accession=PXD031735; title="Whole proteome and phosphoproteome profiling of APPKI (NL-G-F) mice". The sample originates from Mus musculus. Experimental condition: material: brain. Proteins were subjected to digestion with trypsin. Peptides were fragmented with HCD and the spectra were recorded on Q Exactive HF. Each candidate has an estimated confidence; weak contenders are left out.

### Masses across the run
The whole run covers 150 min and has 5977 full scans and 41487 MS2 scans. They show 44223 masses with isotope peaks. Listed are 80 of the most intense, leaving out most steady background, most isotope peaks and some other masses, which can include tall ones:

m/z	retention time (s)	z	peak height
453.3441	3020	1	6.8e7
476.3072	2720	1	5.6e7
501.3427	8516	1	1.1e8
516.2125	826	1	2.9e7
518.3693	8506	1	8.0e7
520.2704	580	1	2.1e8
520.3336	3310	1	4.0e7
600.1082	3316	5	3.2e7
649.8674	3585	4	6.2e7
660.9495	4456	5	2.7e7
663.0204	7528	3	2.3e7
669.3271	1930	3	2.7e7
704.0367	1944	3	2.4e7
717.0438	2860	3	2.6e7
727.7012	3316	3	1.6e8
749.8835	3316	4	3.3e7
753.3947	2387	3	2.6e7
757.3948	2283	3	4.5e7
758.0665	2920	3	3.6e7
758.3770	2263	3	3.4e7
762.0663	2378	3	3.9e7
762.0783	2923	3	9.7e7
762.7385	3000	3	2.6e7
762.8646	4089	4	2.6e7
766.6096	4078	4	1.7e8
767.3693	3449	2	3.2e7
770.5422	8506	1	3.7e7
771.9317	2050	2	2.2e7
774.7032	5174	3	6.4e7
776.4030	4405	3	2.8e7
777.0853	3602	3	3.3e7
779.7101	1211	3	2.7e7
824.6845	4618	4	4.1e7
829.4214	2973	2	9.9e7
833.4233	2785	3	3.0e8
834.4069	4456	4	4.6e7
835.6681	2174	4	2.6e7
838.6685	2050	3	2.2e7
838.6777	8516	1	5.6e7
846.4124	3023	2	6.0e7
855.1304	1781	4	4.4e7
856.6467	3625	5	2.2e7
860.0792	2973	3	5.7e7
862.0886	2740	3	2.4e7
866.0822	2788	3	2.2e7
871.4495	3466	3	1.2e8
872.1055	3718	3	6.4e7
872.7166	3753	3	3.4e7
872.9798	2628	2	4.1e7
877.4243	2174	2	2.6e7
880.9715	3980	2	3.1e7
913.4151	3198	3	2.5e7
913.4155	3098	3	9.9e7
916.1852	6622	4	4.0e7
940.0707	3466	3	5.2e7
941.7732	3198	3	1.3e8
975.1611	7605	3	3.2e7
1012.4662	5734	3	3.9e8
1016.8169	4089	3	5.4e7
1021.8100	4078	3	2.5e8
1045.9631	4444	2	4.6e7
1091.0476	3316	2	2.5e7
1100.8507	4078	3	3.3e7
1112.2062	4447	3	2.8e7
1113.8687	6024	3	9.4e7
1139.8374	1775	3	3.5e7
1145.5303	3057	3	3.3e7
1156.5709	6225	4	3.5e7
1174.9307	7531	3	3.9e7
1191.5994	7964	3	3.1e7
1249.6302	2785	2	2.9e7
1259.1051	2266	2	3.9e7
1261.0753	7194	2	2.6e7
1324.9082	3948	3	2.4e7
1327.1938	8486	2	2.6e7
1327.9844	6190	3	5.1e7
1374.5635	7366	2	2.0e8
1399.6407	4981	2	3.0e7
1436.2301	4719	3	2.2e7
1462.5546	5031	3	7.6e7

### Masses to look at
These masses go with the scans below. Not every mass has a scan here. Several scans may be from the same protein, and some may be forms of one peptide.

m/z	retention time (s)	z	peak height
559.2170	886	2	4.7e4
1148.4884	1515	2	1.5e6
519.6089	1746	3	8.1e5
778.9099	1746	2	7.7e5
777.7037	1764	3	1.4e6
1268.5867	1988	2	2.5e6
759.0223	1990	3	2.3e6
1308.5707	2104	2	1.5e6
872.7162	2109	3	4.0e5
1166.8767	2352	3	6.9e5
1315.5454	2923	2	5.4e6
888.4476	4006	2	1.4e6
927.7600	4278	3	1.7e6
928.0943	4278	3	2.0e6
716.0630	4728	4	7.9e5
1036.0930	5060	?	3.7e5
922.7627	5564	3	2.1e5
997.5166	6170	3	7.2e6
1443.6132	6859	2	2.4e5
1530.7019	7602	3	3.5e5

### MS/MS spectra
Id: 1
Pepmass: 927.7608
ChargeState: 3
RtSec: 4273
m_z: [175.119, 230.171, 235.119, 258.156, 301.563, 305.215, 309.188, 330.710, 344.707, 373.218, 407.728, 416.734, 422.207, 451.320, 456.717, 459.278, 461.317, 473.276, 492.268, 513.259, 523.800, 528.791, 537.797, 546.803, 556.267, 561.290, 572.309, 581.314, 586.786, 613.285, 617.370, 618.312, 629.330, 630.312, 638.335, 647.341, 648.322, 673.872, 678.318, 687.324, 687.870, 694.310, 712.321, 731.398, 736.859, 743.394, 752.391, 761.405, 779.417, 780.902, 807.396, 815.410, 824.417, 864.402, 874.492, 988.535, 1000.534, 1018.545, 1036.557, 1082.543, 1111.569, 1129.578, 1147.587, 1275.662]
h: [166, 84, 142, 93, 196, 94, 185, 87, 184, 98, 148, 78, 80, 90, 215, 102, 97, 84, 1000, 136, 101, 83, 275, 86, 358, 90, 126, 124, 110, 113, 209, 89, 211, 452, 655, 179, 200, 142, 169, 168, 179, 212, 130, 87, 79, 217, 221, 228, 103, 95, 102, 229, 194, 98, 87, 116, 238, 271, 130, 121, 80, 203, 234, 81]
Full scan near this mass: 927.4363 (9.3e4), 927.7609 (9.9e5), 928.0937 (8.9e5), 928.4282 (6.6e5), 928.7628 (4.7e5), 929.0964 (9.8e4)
Rank 1: (tmtpro)-RSS(ph)AGSLESNVEGSIISS(ph)PHM(ox)R 0.65; (tmtpro)-RS(ph)SAGSLESNVEGSIISS(ph)PHM(ox)R 0.20; (tmtpro)-RSS(ph)AGSLESNVEGSIIS(ph)SPHM(ox)R 0.10
These differ only in where the modification sits.
From: IQ motif and Sec7 domain 1 (Iqsec1, E9PUA3)
Annotation for the leading candidate: 175.119 y(1), 556.267 y(4), 461.317 b(1), 422.207 b(5)++, 586.786 b(8)++, 687.324 b(10)++, 736.859 b(11)++, 258.156 y(2)-CH4SO, 492.268 y(4)-CH4SO, 712.321 y(6)-H3PO4, 1082.543 y(10)-H3PO4, 617.370 b(3)-H3PO4, 309.188 b(3)-H3PO4++, 344.707 b(4)-H3PO4++, 373.218 b(5)-H3PO4++, 416.734 b(6)-H3PO4++, 456.717 b(6)-H2O++, 473.276 b(7)-H3PO4++, 513.259 b(7)-H2O++, 537.797 b(8)-H3PO4++, 581.314 b(9)-H3PO4++, 1275.662 b(10)-H3PO4, 638.335 b(10)-H3PO4++, 678.318 b(10)-H2O++, 687.870 b(11)-H3PO4++, 752.391 b(12)-H3PO4++, 780.902 b(13)-H3PO4++, 824.417 b(14)-H3PO4++, 864.402 b(14)-H2O++, 235.119 int. PH, 305.215 tag ion

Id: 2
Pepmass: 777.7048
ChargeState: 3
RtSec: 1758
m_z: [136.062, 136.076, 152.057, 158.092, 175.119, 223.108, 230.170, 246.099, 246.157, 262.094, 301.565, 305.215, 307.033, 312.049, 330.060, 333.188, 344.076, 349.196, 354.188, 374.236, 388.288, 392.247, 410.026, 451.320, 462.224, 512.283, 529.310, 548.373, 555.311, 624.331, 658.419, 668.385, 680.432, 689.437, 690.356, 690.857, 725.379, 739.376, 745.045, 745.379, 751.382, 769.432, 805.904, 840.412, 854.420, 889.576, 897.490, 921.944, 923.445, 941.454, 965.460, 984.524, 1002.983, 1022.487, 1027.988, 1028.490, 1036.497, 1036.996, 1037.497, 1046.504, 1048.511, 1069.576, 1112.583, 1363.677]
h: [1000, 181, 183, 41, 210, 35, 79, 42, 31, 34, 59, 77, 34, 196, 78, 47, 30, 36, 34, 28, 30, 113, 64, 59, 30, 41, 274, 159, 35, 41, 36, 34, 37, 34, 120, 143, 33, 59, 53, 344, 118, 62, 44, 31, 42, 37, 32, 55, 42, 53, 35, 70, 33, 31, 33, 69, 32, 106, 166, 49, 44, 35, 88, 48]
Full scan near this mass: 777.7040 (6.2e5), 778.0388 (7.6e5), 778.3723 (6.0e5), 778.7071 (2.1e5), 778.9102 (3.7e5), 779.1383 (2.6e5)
Rank 1: (tmtpro)-SYS(ph)TESYGASQTRPVSAR 0.85; (tmtpro)-SYST(ph)ESYGASQTRPVSAR 0.10
These differ only in where the modification sits.
From: Leucine-rich repeat-containing protein 7 (Lrrc7, Q80TE7)
Annotation for the leading candidate: 175.119 y(1), 246.157 y(2), 333.188 y(3), 529.310 y(5), 690.356 y(13)++, 392.247 b(1), 555.311 b(2), 158.092 y(1)-NH3, 512.283 y(5)-NH3, 668.385 y(6)-NH3, 769.432 y(7)-NH3, 897.490 y(8)-NH3, 984.524 y(9)-NH3, 1112.583 y(11)-NH3, 624.331 b(3)-H3PO4, 725.379 b(4)-H3PO4, 854.420 b(5)-H3PO4, 941.454 b(6)-H3PO4, 745.045 prec-H3PO4+++, 136.076 imm Y, 305.215 tag ion, 690.857 y(13)++ isotope

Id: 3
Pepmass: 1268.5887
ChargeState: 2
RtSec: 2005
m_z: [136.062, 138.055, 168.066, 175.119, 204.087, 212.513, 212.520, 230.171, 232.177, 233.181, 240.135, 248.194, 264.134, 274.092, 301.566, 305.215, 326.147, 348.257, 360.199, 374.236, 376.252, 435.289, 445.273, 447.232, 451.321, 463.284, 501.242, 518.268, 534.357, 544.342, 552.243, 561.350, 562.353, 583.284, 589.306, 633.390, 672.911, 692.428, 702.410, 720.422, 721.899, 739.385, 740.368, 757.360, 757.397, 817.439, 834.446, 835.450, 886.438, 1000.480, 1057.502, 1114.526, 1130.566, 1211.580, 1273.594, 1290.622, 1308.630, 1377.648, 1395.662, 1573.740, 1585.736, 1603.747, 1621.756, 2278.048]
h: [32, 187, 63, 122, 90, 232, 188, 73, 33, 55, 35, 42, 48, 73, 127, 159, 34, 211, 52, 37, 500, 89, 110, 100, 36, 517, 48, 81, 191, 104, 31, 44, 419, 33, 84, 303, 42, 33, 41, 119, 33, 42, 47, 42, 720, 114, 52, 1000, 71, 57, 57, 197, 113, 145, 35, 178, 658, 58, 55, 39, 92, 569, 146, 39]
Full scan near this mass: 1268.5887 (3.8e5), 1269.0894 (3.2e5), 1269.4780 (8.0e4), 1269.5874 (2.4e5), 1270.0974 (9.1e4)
Rank 1: (tmtpro)-ASVASDPES(ph)PPGGNEPAAASGQR 0.99
From: mRNA cap guanine-N(7) methyltransferase (Rnmt, Q9D0L8)
Annotation: 175.119 y(1), 360.199 y(3), 447.232 y(4), 518.268 y(5), 589.306 y(6), 757.397 y(8), 886.438 y(9), 1000.480 y(10), 1057.502 y(11), 1114.526 y(12), 1211.580 y(13), 1308.630 y(14), 376.252 b(1), 463.284 b(2), 562.353 b(3), 633.390 b(4), 720.422 b(5), 835.450 b(6), 501.242 y(5)-NH3, 739.385 y(8)-H2O, 740.368 y(8)-NH3, 1290.622 y(14)-H2O, 1377.648 y(15)-H3PO4, 1603.747 y(17)-H3PO4, 445.273 b(2)-H2O, 544.342 b(3)-H2O, 702.410 b(5)-H2O, 817.439 b(6)-H2O, 1130.566 b(9)-H3PO4, 348.257 a(1), 435.289 a(2), 534.357 a(3), 692.428 a(5), 240.135 int. PAA, 326.147 int. PGGN, 552.243 int. PPGGNE, 305.215 tag ion

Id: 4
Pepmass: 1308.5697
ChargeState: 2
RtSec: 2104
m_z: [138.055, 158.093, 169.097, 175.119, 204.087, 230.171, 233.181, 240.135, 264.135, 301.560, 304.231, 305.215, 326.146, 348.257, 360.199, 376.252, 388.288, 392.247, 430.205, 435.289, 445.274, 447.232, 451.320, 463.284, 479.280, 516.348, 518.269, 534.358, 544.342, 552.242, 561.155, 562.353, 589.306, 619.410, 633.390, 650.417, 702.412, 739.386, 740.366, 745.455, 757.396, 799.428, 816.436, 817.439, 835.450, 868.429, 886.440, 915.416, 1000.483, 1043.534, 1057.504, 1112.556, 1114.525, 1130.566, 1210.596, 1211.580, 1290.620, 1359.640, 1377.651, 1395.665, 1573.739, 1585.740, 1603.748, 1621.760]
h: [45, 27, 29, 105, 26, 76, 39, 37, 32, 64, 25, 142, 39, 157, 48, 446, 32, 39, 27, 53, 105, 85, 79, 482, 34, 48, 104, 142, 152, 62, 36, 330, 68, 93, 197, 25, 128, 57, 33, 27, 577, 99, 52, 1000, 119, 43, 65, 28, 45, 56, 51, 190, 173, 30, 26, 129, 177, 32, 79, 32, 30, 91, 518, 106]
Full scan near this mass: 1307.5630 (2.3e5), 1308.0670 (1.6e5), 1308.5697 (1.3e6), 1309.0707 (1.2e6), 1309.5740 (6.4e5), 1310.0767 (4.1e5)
Compared with scan 3, this peptide measures about 79.96 Da heavier. Shared peaks include that scan's y(5), y(6), y(8), y(9), y(10), y(11), y(12) and y(13). Moved by the same mass: that scan's b(6) to 915.416.
Rank 1: (tmtpro)-ASVAS(ph)DPES(ph)PPGGNEPAAASGQR 0.99
From: mRNA cap guanine-N(7) methyltransferase (Rnmt, Q9D0L8)
Annotation: 175.119 y(1), 360.199 y(3), 447.232 y(4), 518.269 y(5), 589.306 y(6), 757.396 y(8), 886.440 y(9), 1000.483 y(10), 1057.504 y(11), 1114.525 y(12), 1211.580 y(13), 376.252 b(1), 463.284 b(2), 562.353 b(3), 633.390 b(4), 915.416 b(6), 158.093 y(1)-NH3, 430.205 y(4)-NH3, 739.386 y(8)-H2O, 740.366 y(8)-NH3, 868.429 y(9)-H2O, 1290.620 y(14)-H2O, 1377.651 y(15)-H3PO4, 1603.748 y(17)-H3PO4, 445.274 b(2)-H2O, 544.342 b(3)-H2O, 702.412 b(5)-H3PO4, 817.439 b(6)-H3PO4, 1043.534 b(8)-H3PO4, 348.257 a(1), 435.289 a(2), 534.358 a(3), 169.097 int. PA, 240.135 int. PAA, 326.146 int. PGGN, 552.242 int. PPGGNE, 305.215 tag ion

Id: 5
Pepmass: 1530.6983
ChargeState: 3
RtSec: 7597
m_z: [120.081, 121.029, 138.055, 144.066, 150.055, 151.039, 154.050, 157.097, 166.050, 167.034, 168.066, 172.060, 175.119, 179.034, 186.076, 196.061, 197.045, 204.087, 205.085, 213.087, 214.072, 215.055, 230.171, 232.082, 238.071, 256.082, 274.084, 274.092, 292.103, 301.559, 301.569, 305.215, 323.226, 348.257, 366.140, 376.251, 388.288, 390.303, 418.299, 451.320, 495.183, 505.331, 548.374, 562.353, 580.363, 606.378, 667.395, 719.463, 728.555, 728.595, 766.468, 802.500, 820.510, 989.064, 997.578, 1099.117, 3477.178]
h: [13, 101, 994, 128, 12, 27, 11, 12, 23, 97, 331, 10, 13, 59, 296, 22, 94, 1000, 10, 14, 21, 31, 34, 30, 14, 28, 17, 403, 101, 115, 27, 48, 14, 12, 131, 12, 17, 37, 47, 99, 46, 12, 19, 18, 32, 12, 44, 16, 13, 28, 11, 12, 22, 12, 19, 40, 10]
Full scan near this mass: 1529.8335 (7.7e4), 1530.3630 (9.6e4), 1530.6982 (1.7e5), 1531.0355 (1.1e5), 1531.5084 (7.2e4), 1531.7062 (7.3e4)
Rank 1: (tmtpro)-ISTLTFFNVSEK(tmtpro) carrying about 2596 Da of N-glycan of unsettled composition 0.90
From: Opioid binding protein/cell adhesion molecule-like (Opcml, G5E8G3)
Annotation: 451.320 y(1), 580.363 y(2), 667.395 y(3), 766.468 y(4), 418.299 b(1), 505.331 b(2), 606.378 b(3), 719.463 b(4), 820.510 b(5), 562.353 y(2)-H2O, 802.500 b(5)-H2O, 390.303 a(1), 138.055 HexNAc fragment oxonium, 144.066 HexNAc fragment oxonium, 168.066 HexNAc-2H2O oxonium, 186.076 HexNAc-H2O oxonium, 204.087 HexNAc oxonium, 274.092 NeuAc-H2O oxonium, 292.103 NeuAc oxonium, 366.140 HexHexNAc oxonium, 997.578 Y0++, 1099.117 Y1++, 120.081 imm F, 305.215 tag ion

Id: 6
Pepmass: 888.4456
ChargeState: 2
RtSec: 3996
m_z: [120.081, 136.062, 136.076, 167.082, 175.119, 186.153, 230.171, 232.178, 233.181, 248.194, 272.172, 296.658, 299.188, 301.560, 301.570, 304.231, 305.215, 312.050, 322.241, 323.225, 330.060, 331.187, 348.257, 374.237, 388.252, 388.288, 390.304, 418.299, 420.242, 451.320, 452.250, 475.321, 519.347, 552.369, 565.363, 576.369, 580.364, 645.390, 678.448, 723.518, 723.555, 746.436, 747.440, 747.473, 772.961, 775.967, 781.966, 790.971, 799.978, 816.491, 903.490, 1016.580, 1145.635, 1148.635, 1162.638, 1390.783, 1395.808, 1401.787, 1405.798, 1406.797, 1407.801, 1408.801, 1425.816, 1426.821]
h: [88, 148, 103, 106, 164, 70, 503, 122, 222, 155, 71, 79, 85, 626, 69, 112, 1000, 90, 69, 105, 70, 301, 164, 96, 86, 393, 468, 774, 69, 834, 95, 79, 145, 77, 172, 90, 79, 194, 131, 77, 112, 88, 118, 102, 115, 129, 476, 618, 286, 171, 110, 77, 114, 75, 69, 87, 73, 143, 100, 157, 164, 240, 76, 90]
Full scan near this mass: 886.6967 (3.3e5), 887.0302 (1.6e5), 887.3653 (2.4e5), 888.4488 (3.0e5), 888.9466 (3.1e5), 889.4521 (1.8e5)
Rank 1: (tmtpro)-LTGS(ph)TSS(ph)LNK(tmtpro) 0.65; (tmtpro)-LTGSTS(ph)S(ph)LNK(tmtpro) 0.10; (tmtpro)-LTGST(ph)SS(ph)LNK(tmtpro) 0.10; (tmtpro)-LTGS(ph)TS(ph)SLNK(tmtpro) 0.05
These differ only in where the modification sits.
From: Exocyst complex component 1 (Exoc1, Q8R3S6)
Annotation for the leading candidate: 451.320 y(1), 565.363 y(2), 678.448 y(3), 418.299 b(1), 519.347 b(2), 576.369 b(3), 747.473 y(4)-H3PO4, 645.390 b(4)-H3PO4, 746.436 b(5)-H3PO4, 390.304 a(1), 305.215 tag ion

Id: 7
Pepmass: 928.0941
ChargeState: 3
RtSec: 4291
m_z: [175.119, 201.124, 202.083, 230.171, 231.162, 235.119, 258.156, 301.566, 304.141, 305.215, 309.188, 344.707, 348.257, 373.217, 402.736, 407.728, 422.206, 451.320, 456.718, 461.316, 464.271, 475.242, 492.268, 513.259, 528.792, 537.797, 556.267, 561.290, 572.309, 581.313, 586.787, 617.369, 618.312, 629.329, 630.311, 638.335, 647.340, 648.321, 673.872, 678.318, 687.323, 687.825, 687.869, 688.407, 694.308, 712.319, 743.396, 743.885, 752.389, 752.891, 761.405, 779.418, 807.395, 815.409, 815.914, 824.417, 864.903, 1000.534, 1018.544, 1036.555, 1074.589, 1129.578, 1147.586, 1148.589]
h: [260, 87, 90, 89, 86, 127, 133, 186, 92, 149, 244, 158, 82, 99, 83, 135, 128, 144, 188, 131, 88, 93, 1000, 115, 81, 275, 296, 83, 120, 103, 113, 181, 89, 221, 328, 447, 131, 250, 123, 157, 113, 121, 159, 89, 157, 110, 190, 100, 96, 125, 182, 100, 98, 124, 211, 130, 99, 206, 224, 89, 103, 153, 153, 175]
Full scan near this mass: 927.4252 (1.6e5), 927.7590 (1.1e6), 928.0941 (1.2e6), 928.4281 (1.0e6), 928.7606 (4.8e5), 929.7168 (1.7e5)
Rank 1: (tmtpro)-RSS(ph)AGSLESNVEGSIISS(ph)PHM(ox)R at M+1 0.65; (tmtpro)-RS(ph)SAGSLESNVEGSIISS(ph)PHM(ox)R at M+1 0.15; (tmtpro)-RSS(ph)AGSLESNVEGSIIS(ph)SPHM(ox)R at M+1 0.15
These differ only in where the modification sits.
From: IQ motif and Sec7 domain 1 (Iqsec1, E9PUA3)
Annotation for the leading candidate: 175.119 y(1), 556.267 y(4), 461.316 b(1), 231.162 b(1)++, 422.206 b(5)++, 586.787 b(8)++, 687.323 b(10)++, 258.156 y(2)-CH4SO, 492.268 y(4)-CH4SO, 712.319 y(6)-H3PO4, 617.369 b(3)-H3PO4, 309.188 b(3)-H3PO4++, 688.407 b(4)-H3PO4, 344.707 b(4)-H3PO4++, 373.217 b(5)-H3PO4++, 456.718 b(6)-H2O++, 513.259 b(7)-H2O++, 1074.589 b(8)-H3PO4, 537.797 b(8)-H3PO4++, 581.313 b(9)-H3PO4++, 638.335 b(10)-H3PO4++, 678.318 b(10)-H2O++, 687.869 b(11)-H3PO4++, 752.389 b(12)-H3PO4++, 824.417 b(14)-H3PO4++, 201.124 int. SL, 202.083 int. SN, 235.119 int. PH, 305.215 tag ion, 687.825 b(10)++ isotope, 752.891 b(12)-H3PO4++ isotope

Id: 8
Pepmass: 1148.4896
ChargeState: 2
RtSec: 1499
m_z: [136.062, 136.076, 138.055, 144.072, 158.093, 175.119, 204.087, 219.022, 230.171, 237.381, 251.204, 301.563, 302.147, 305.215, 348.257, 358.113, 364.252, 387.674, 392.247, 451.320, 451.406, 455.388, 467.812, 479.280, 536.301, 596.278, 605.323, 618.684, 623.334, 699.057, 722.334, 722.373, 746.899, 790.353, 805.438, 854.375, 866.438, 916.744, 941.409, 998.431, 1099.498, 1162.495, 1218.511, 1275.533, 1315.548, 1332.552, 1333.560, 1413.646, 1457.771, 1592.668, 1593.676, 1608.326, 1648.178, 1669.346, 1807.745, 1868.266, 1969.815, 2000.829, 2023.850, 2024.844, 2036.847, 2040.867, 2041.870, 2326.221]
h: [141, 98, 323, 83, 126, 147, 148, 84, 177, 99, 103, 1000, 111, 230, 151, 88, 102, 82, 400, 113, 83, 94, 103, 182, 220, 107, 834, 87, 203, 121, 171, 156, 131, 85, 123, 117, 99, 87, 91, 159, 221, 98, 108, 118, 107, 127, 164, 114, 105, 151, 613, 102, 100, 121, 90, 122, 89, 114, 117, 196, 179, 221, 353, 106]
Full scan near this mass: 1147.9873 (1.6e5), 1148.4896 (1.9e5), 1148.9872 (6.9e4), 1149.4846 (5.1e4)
Rank 1: none found

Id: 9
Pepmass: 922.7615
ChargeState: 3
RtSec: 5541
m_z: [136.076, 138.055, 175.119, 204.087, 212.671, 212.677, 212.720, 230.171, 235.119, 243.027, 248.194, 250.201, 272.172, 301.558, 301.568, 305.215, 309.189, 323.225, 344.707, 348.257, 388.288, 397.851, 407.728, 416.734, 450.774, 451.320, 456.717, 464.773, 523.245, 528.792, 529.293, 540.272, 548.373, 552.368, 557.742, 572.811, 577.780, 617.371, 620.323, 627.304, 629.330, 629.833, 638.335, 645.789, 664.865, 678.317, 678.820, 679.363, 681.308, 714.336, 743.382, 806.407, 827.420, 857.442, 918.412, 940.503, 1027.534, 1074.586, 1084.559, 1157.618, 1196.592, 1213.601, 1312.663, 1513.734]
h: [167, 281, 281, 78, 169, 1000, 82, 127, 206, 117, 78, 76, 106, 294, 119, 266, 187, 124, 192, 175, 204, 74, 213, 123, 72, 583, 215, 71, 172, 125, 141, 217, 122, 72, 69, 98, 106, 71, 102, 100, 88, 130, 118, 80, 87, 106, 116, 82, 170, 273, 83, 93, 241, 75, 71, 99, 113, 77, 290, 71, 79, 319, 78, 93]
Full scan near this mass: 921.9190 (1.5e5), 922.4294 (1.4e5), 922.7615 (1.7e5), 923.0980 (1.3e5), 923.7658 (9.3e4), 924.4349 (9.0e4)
Rank 1: (tmtpro)-RSS(ph)AGS(ph)LESNVEGSIISSPHMR at M+1 0.65; (tmtpro)-RS(ph)SAGS(ph)LESNVEGSIISSPHMR at M+1 0.25
These differ only in where the modification sits.
From: IQ motif and Sec7 domain 1 (Iqsec1, E9PUA3)
Annotation for the leading candidate: 175.119 y(1), 540.272 y(4), 627.304 y(5), 714.336 y(6), 827.420 y(7), 940.503 y(8), 1027.534 y(9), 1084.559 y(10), 1213.601 y(11), 1312.663 y(12), 1513.734 y(14), 523.245 y(4)-NH3, 617.371 b(3)-H3PO4, 309.189 b(3)-H3PO4++, 344.707 b(4)-H3PO4++, 456.717 b(6)-H3PO4++, 577.780 b(8)-H3PO4++, 678.317 b(10)-H3PO4++, 305.215 tag ion, 678.820 b(10)-H3PO4++ isotope

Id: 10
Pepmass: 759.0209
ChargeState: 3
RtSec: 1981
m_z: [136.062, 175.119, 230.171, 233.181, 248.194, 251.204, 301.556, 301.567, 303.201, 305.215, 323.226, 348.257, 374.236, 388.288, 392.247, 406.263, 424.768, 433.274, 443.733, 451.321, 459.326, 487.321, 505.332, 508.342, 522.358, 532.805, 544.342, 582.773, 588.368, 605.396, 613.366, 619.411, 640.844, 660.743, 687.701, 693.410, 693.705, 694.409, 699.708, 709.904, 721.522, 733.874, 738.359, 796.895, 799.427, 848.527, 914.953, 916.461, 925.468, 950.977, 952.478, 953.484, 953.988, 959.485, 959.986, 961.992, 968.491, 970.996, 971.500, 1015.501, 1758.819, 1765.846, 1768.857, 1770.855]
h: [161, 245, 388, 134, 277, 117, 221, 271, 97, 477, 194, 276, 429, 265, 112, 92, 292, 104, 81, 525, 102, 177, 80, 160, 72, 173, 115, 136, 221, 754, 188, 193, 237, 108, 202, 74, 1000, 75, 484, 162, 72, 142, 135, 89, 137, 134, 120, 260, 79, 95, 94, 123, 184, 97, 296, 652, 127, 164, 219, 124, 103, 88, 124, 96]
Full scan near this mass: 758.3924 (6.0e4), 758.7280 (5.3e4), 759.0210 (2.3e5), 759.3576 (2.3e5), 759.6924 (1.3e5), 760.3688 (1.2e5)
Rank 1: (tmtpro)-S(ph)LGS(ph)GESESESRPGK(tmtpro) 0.98
From: Regulator of G-protein signaling 14 (Rgs14, P97492)
Annotation: 451.321 y(1), 508.342 y(2), 605.396 y(3), 303.201 y(3)++, 848.527 y(5), 424.768 y(5)++, 532.805 y(7)++, 640.844 y(9)++, 733.874 y(11)++, 588.368 y(3)-NH3, 796.895 y(13)-H3PO4++, 487.321 b(2)-H3PO4, 544.342 b(3)-H3PO4, 305.215 tag ion

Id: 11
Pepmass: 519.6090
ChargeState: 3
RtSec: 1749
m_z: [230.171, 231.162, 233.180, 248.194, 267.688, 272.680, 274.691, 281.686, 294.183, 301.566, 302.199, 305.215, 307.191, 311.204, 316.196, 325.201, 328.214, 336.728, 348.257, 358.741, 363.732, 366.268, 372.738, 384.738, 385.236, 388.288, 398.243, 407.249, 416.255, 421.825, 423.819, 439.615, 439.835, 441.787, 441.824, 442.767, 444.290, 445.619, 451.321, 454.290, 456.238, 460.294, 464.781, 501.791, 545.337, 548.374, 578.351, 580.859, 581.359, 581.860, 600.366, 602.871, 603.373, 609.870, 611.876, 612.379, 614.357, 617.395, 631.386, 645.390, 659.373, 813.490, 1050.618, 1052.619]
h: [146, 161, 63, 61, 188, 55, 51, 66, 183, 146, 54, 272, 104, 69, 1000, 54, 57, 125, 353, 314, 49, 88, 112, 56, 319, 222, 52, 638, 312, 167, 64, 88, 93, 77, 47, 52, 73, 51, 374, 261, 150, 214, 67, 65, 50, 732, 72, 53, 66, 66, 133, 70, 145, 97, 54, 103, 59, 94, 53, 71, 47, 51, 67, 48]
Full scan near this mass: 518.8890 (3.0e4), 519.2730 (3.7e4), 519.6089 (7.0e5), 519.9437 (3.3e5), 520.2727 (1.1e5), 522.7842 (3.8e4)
Rank 1: (tmtpro)-RTS(ph)IS(ph)PK(tmtpro) 0.95
From: NK-tumor recognition protein (Nktr, P30415)
Annotation: 451.321 y(1), 548.374 y(2), 274.691 y(2)++, 231.162 b(1)++, 281.686 b(2)++, 617.395 y(3)-H3PO4, 545.337 b(2)-NH3, 272.680 b(2)-H2O++, 631.386 b(3)-H3PO4, 316.196 b(3)-H3PO4++, 372.738 b(4)-H3PO4++, 456.238 b(5)-H3PO4++, 305.215 tag ion

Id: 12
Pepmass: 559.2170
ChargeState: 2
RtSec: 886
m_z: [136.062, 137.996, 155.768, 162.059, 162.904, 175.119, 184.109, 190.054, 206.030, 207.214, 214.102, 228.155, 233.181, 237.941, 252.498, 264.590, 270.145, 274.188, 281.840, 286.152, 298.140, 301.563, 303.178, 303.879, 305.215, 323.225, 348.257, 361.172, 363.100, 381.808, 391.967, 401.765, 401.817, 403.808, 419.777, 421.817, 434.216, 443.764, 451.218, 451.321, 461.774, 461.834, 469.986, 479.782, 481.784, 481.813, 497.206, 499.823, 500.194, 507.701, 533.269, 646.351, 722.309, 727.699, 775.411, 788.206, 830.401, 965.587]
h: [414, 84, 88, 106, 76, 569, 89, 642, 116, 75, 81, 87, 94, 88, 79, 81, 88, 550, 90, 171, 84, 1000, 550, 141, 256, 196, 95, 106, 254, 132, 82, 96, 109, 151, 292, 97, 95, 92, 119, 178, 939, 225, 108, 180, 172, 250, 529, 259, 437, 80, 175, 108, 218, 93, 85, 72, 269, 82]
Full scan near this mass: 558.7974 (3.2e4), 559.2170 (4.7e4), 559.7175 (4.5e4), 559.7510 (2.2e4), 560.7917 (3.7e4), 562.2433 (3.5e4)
Rank 1: (ac)-M(ox)DS(ph)LTEQR 0.99
From: Uncharacterized protein (A0ABJ3HKJ8)
Annotation: 175.119 y(1), 303.178 y(2), 533.269 y(4), 646.351 y(5), 190.054 b(1), 286.152 y(2)-NH3, 830.401 y(7)-H3PO4, 162.059 a(1)

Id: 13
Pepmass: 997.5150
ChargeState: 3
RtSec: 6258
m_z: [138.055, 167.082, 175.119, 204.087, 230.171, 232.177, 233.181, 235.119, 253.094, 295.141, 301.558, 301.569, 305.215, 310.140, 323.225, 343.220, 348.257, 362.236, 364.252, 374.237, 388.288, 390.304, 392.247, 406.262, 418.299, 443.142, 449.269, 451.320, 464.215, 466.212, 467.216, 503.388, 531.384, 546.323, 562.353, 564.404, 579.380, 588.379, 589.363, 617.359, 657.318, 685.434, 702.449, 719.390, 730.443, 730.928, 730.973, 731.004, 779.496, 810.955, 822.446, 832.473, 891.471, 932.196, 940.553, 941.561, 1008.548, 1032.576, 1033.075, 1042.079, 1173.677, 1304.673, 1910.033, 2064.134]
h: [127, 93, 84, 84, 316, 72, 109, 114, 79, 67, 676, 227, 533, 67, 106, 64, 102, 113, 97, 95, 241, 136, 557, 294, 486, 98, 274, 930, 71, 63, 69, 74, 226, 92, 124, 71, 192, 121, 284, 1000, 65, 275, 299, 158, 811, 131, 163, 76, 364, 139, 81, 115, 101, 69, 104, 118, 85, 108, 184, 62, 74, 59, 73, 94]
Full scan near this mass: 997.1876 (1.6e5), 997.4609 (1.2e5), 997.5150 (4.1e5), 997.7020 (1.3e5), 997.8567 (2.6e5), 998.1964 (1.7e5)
Rank 1: no peptide assigned

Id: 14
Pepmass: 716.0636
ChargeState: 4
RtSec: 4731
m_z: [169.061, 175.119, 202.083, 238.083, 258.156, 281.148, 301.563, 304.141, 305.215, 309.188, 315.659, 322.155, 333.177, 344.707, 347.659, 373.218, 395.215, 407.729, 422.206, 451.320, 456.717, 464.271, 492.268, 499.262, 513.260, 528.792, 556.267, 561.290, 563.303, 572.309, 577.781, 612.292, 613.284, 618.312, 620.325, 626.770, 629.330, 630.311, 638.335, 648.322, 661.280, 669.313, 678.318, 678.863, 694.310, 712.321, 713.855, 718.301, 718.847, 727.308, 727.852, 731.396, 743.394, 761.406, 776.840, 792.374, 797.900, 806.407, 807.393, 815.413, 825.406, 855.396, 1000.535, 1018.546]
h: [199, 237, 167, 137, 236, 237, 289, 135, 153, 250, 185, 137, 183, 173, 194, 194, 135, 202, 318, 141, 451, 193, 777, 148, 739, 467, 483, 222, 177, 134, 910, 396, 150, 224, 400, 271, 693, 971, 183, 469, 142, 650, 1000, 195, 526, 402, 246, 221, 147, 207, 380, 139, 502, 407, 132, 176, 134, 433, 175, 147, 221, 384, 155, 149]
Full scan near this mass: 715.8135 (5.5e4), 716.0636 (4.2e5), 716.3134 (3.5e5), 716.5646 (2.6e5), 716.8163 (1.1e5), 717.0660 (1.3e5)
Rank 1: (tmtpro)-RSS(ph)AGS(ph)LESNVEGSIISS(ph)PHM(ox)R 0.55; (tmtpro)-RS(ph)SAGS(ph)LESNVEGSIISS(ph)PHM(ox)R 0.35; (tmtpro)-RSS(ph)AGS(ph)LESNVEGSIIS(ph)SPHM(ox)R 0.05
These differ only in where the modification sits.
From: IQ motif and Sec7 domain 1 (Iqsec1, E9PUA3)
Annotation for the leading candidate: 175.119 y(1), 322.155 y(2), 556.267 y(4), 422.206 b(5)++, 626.770 b(8)++, 727.308 b(10)++, 776.840 b(11)++, 258.156 y(2)-CH4SO, 395.215 y(3)-CH4SO, 492.268 y(4)-CH4SO, 712.321 y(6)-H3PO4, 309.188 b(3)-H3PO4++, 344.707 b(4)-H3PO4++, 373.218 b(5)-H3PO4++, 456.717 b(6)-H3PO4++, 513.260 b(7)-H3PO4++, 577.781 b(8)-H3PO4++, 661.280 b(9)-H2O++, 678.318 b(10)-H3PO4++, 718.301 b(10)-H2O++, 727.852 b(11)-H3PO4++, 792.374 b(12)-H3PO4++, 305.215 tag ion

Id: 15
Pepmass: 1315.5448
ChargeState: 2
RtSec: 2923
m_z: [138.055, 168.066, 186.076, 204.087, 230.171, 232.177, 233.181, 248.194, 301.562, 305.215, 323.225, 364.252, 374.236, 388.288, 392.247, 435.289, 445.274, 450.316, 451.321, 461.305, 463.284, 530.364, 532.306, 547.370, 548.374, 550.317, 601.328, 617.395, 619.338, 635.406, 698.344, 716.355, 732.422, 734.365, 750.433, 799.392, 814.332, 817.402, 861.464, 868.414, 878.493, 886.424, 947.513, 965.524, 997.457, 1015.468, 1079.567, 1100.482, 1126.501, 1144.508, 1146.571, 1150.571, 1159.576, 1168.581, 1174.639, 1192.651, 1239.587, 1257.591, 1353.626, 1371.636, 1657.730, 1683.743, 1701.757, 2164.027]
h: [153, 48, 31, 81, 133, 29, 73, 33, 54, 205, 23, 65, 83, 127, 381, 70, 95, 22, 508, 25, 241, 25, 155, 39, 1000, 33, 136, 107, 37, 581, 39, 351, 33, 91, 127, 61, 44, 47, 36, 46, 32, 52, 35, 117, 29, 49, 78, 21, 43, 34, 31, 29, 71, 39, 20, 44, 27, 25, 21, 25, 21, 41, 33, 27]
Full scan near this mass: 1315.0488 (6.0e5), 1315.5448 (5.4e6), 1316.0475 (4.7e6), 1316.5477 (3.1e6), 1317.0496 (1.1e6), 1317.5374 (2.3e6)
Rank 1: (tmtpro)-SASS(ph)DT(ph)S(ph)EELNSQDSPK(tmtpro) 0.75; (tmtpro)-SAS(ph)SDT(ph)S(ph)EELNSQDSPK(tmtpro) 0.20
These differ only in where the modification sits.
From: Na(+)/H(+) exchange regulatory cofactor NHE-RF1 (Nherf1, P70441)
Annotation for the leading candidate: 451.321 y(1), 548.374 y(2), 635.406 y(3), 750.433 y(4), 878.493 y(5), 965.524 y(6), 1079.567 y(7), 1192.651 y(8), 392.247 b(1), 463.284 b(2), 550.317 b(3), 530.364 y(2)-H2O, 617.395 y(3)-H2O, 732.422 y(4)-H2O, 861.464 y(5)-NH3, 947.513 y(6)-H2O, 1174.639 y(8)-H2O, 445.274 b(2)-H2O, 532.306 b(3)-H2O, 619.338 b(4)-H3PO4, 734.365 b(5)-H3PO4, 814.332 b(5)-H2O, 364.252 a(1), 435.289 a(2), 305.215 tag ion

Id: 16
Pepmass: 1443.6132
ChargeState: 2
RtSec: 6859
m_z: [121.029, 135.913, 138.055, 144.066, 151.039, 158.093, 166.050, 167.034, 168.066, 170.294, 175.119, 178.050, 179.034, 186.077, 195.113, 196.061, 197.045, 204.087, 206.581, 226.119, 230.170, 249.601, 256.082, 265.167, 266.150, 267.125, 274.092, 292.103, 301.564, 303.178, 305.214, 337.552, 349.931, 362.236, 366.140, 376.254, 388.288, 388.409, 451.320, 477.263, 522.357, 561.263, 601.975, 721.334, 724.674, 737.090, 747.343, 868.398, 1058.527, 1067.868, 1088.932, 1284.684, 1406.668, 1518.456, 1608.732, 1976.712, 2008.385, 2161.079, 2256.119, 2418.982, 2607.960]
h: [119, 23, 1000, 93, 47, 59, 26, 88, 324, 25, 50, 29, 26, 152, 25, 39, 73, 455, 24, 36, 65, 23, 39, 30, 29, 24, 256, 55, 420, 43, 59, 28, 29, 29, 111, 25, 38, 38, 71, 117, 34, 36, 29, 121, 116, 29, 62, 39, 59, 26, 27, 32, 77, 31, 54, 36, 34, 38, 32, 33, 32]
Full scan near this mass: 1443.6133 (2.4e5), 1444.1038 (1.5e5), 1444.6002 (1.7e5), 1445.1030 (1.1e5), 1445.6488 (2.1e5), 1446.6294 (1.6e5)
Rank 1: (tmtpro)-GDEDFQS(ph)DSDSFNPTLWEEQR 0.90
From: Leucine-rich repeat-containing protein 7 (Lrrc7, Q80TE7)
Annotation: 175.119 y(1), 303.178 y(2), 561.263 y(4), 747.343 y(5), 1058.527 y(8), 1406.668 y(11), 1608.732 y(13), 362.236 b(1), 477.263 b(2), 721.334 b(4), 868.398 b(5), 158.093 y(1)-NH3, 305.214 tag ion

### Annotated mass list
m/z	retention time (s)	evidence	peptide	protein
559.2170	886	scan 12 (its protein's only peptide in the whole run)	(ac)-M(ox)DS(ph)LTEQR	Uncharacterized protein (A0ABJ3HKJ8) (rests on one peptide)
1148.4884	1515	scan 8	unknown	-
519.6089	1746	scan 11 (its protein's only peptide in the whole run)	(tmtpro)-RTS(ph)IS(ph)PK(tmtpro)	Nktr (rests on one peptide)
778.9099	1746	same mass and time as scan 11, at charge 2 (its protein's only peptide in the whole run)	(tmtpro)-RTS(ph)IS(ph)PK(tmtpro)	Nktr (rests on one peptide)
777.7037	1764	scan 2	(tmtpro)-SYS(ph)TESYGASQTRPVSAR (site uncertain)	Lrrc7
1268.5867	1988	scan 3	(tmtpro)-ASVASDPES(ph)PPGGNEPAAASGQR	Rnmt
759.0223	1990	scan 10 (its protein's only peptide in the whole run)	(tmtpro)-S(ph)LGS(ph)GESESESRPGK(tmtpro)	Rgs14 (rests on one peptide)
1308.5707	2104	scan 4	(tmtpro)-ASVAS(ph)DPES(ph)PPGGNEPAAASGQR	Rnmt
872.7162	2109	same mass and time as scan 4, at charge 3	(tmtpro)-ASVAS(ph)DPES(ph)PPGGNEPAAASGQR	Rnmt
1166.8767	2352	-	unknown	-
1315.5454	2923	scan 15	(tmtpro)-SASS(ph)DT(ph)S(ph)EELNSQDSPK(tmtpro) (site uncertain)	Nherf1
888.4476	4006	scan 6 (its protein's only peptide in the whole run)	(tmtpro)-LTGS(ph)TSS(ph)LNK(tmtpro) (site uncertain)	Exoc1 (rests on one peptide)
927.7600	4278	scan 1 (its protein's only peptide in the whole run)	(tmtpro)-RSS(ph)AGSLESNVEGSIISS(ph)PHM(ox)R (site uncertain)	Iqsec1 (rests on one peptide)
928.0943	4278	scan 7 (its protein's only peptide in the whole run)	(tmtpro)-RSS(ph)AGSLESNVEGSIISS(ph)PHM(ox)R at M+1 (site uncertain)	Iqsec1 (rests on one peptide)
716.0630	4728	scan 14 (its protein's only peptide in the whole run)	(tmtpro)-RSS(ph)AGS(ph)LESNVEGSIISS(ph)PHM(ox)R (site uncertain)	Iqsec1 (rests on one peptide)
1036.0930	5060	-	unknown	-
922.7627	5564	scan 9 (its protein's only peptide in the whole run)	(tmtpro)-RSS(ph)AGS(ph)LESNVEGSIISSPHMR at M+1 (site uncertain)	Iqsec1 (rests on one peptide)
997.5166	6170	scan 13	unknown	-
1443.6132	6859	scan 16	(tmtpro)-GDEDFQS(ph)DSDSFNPTLWEEQR	Lrrc7
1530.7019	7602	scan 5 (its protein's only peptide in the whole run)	(tmtpro)-ISTLTFFNVSEK(tmtpro), glycosylated (about 2596 Da of glycan, composition uncertain)	Opcml (rests on one peptide)

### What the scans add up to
- Scans 2 and 16: 2 peptides of Leucine-rich repeat-containing protein 7 (Lrrc7, Q80TE7). These scans cover residues 433-453 and 1204-1221 of its 1490 residues.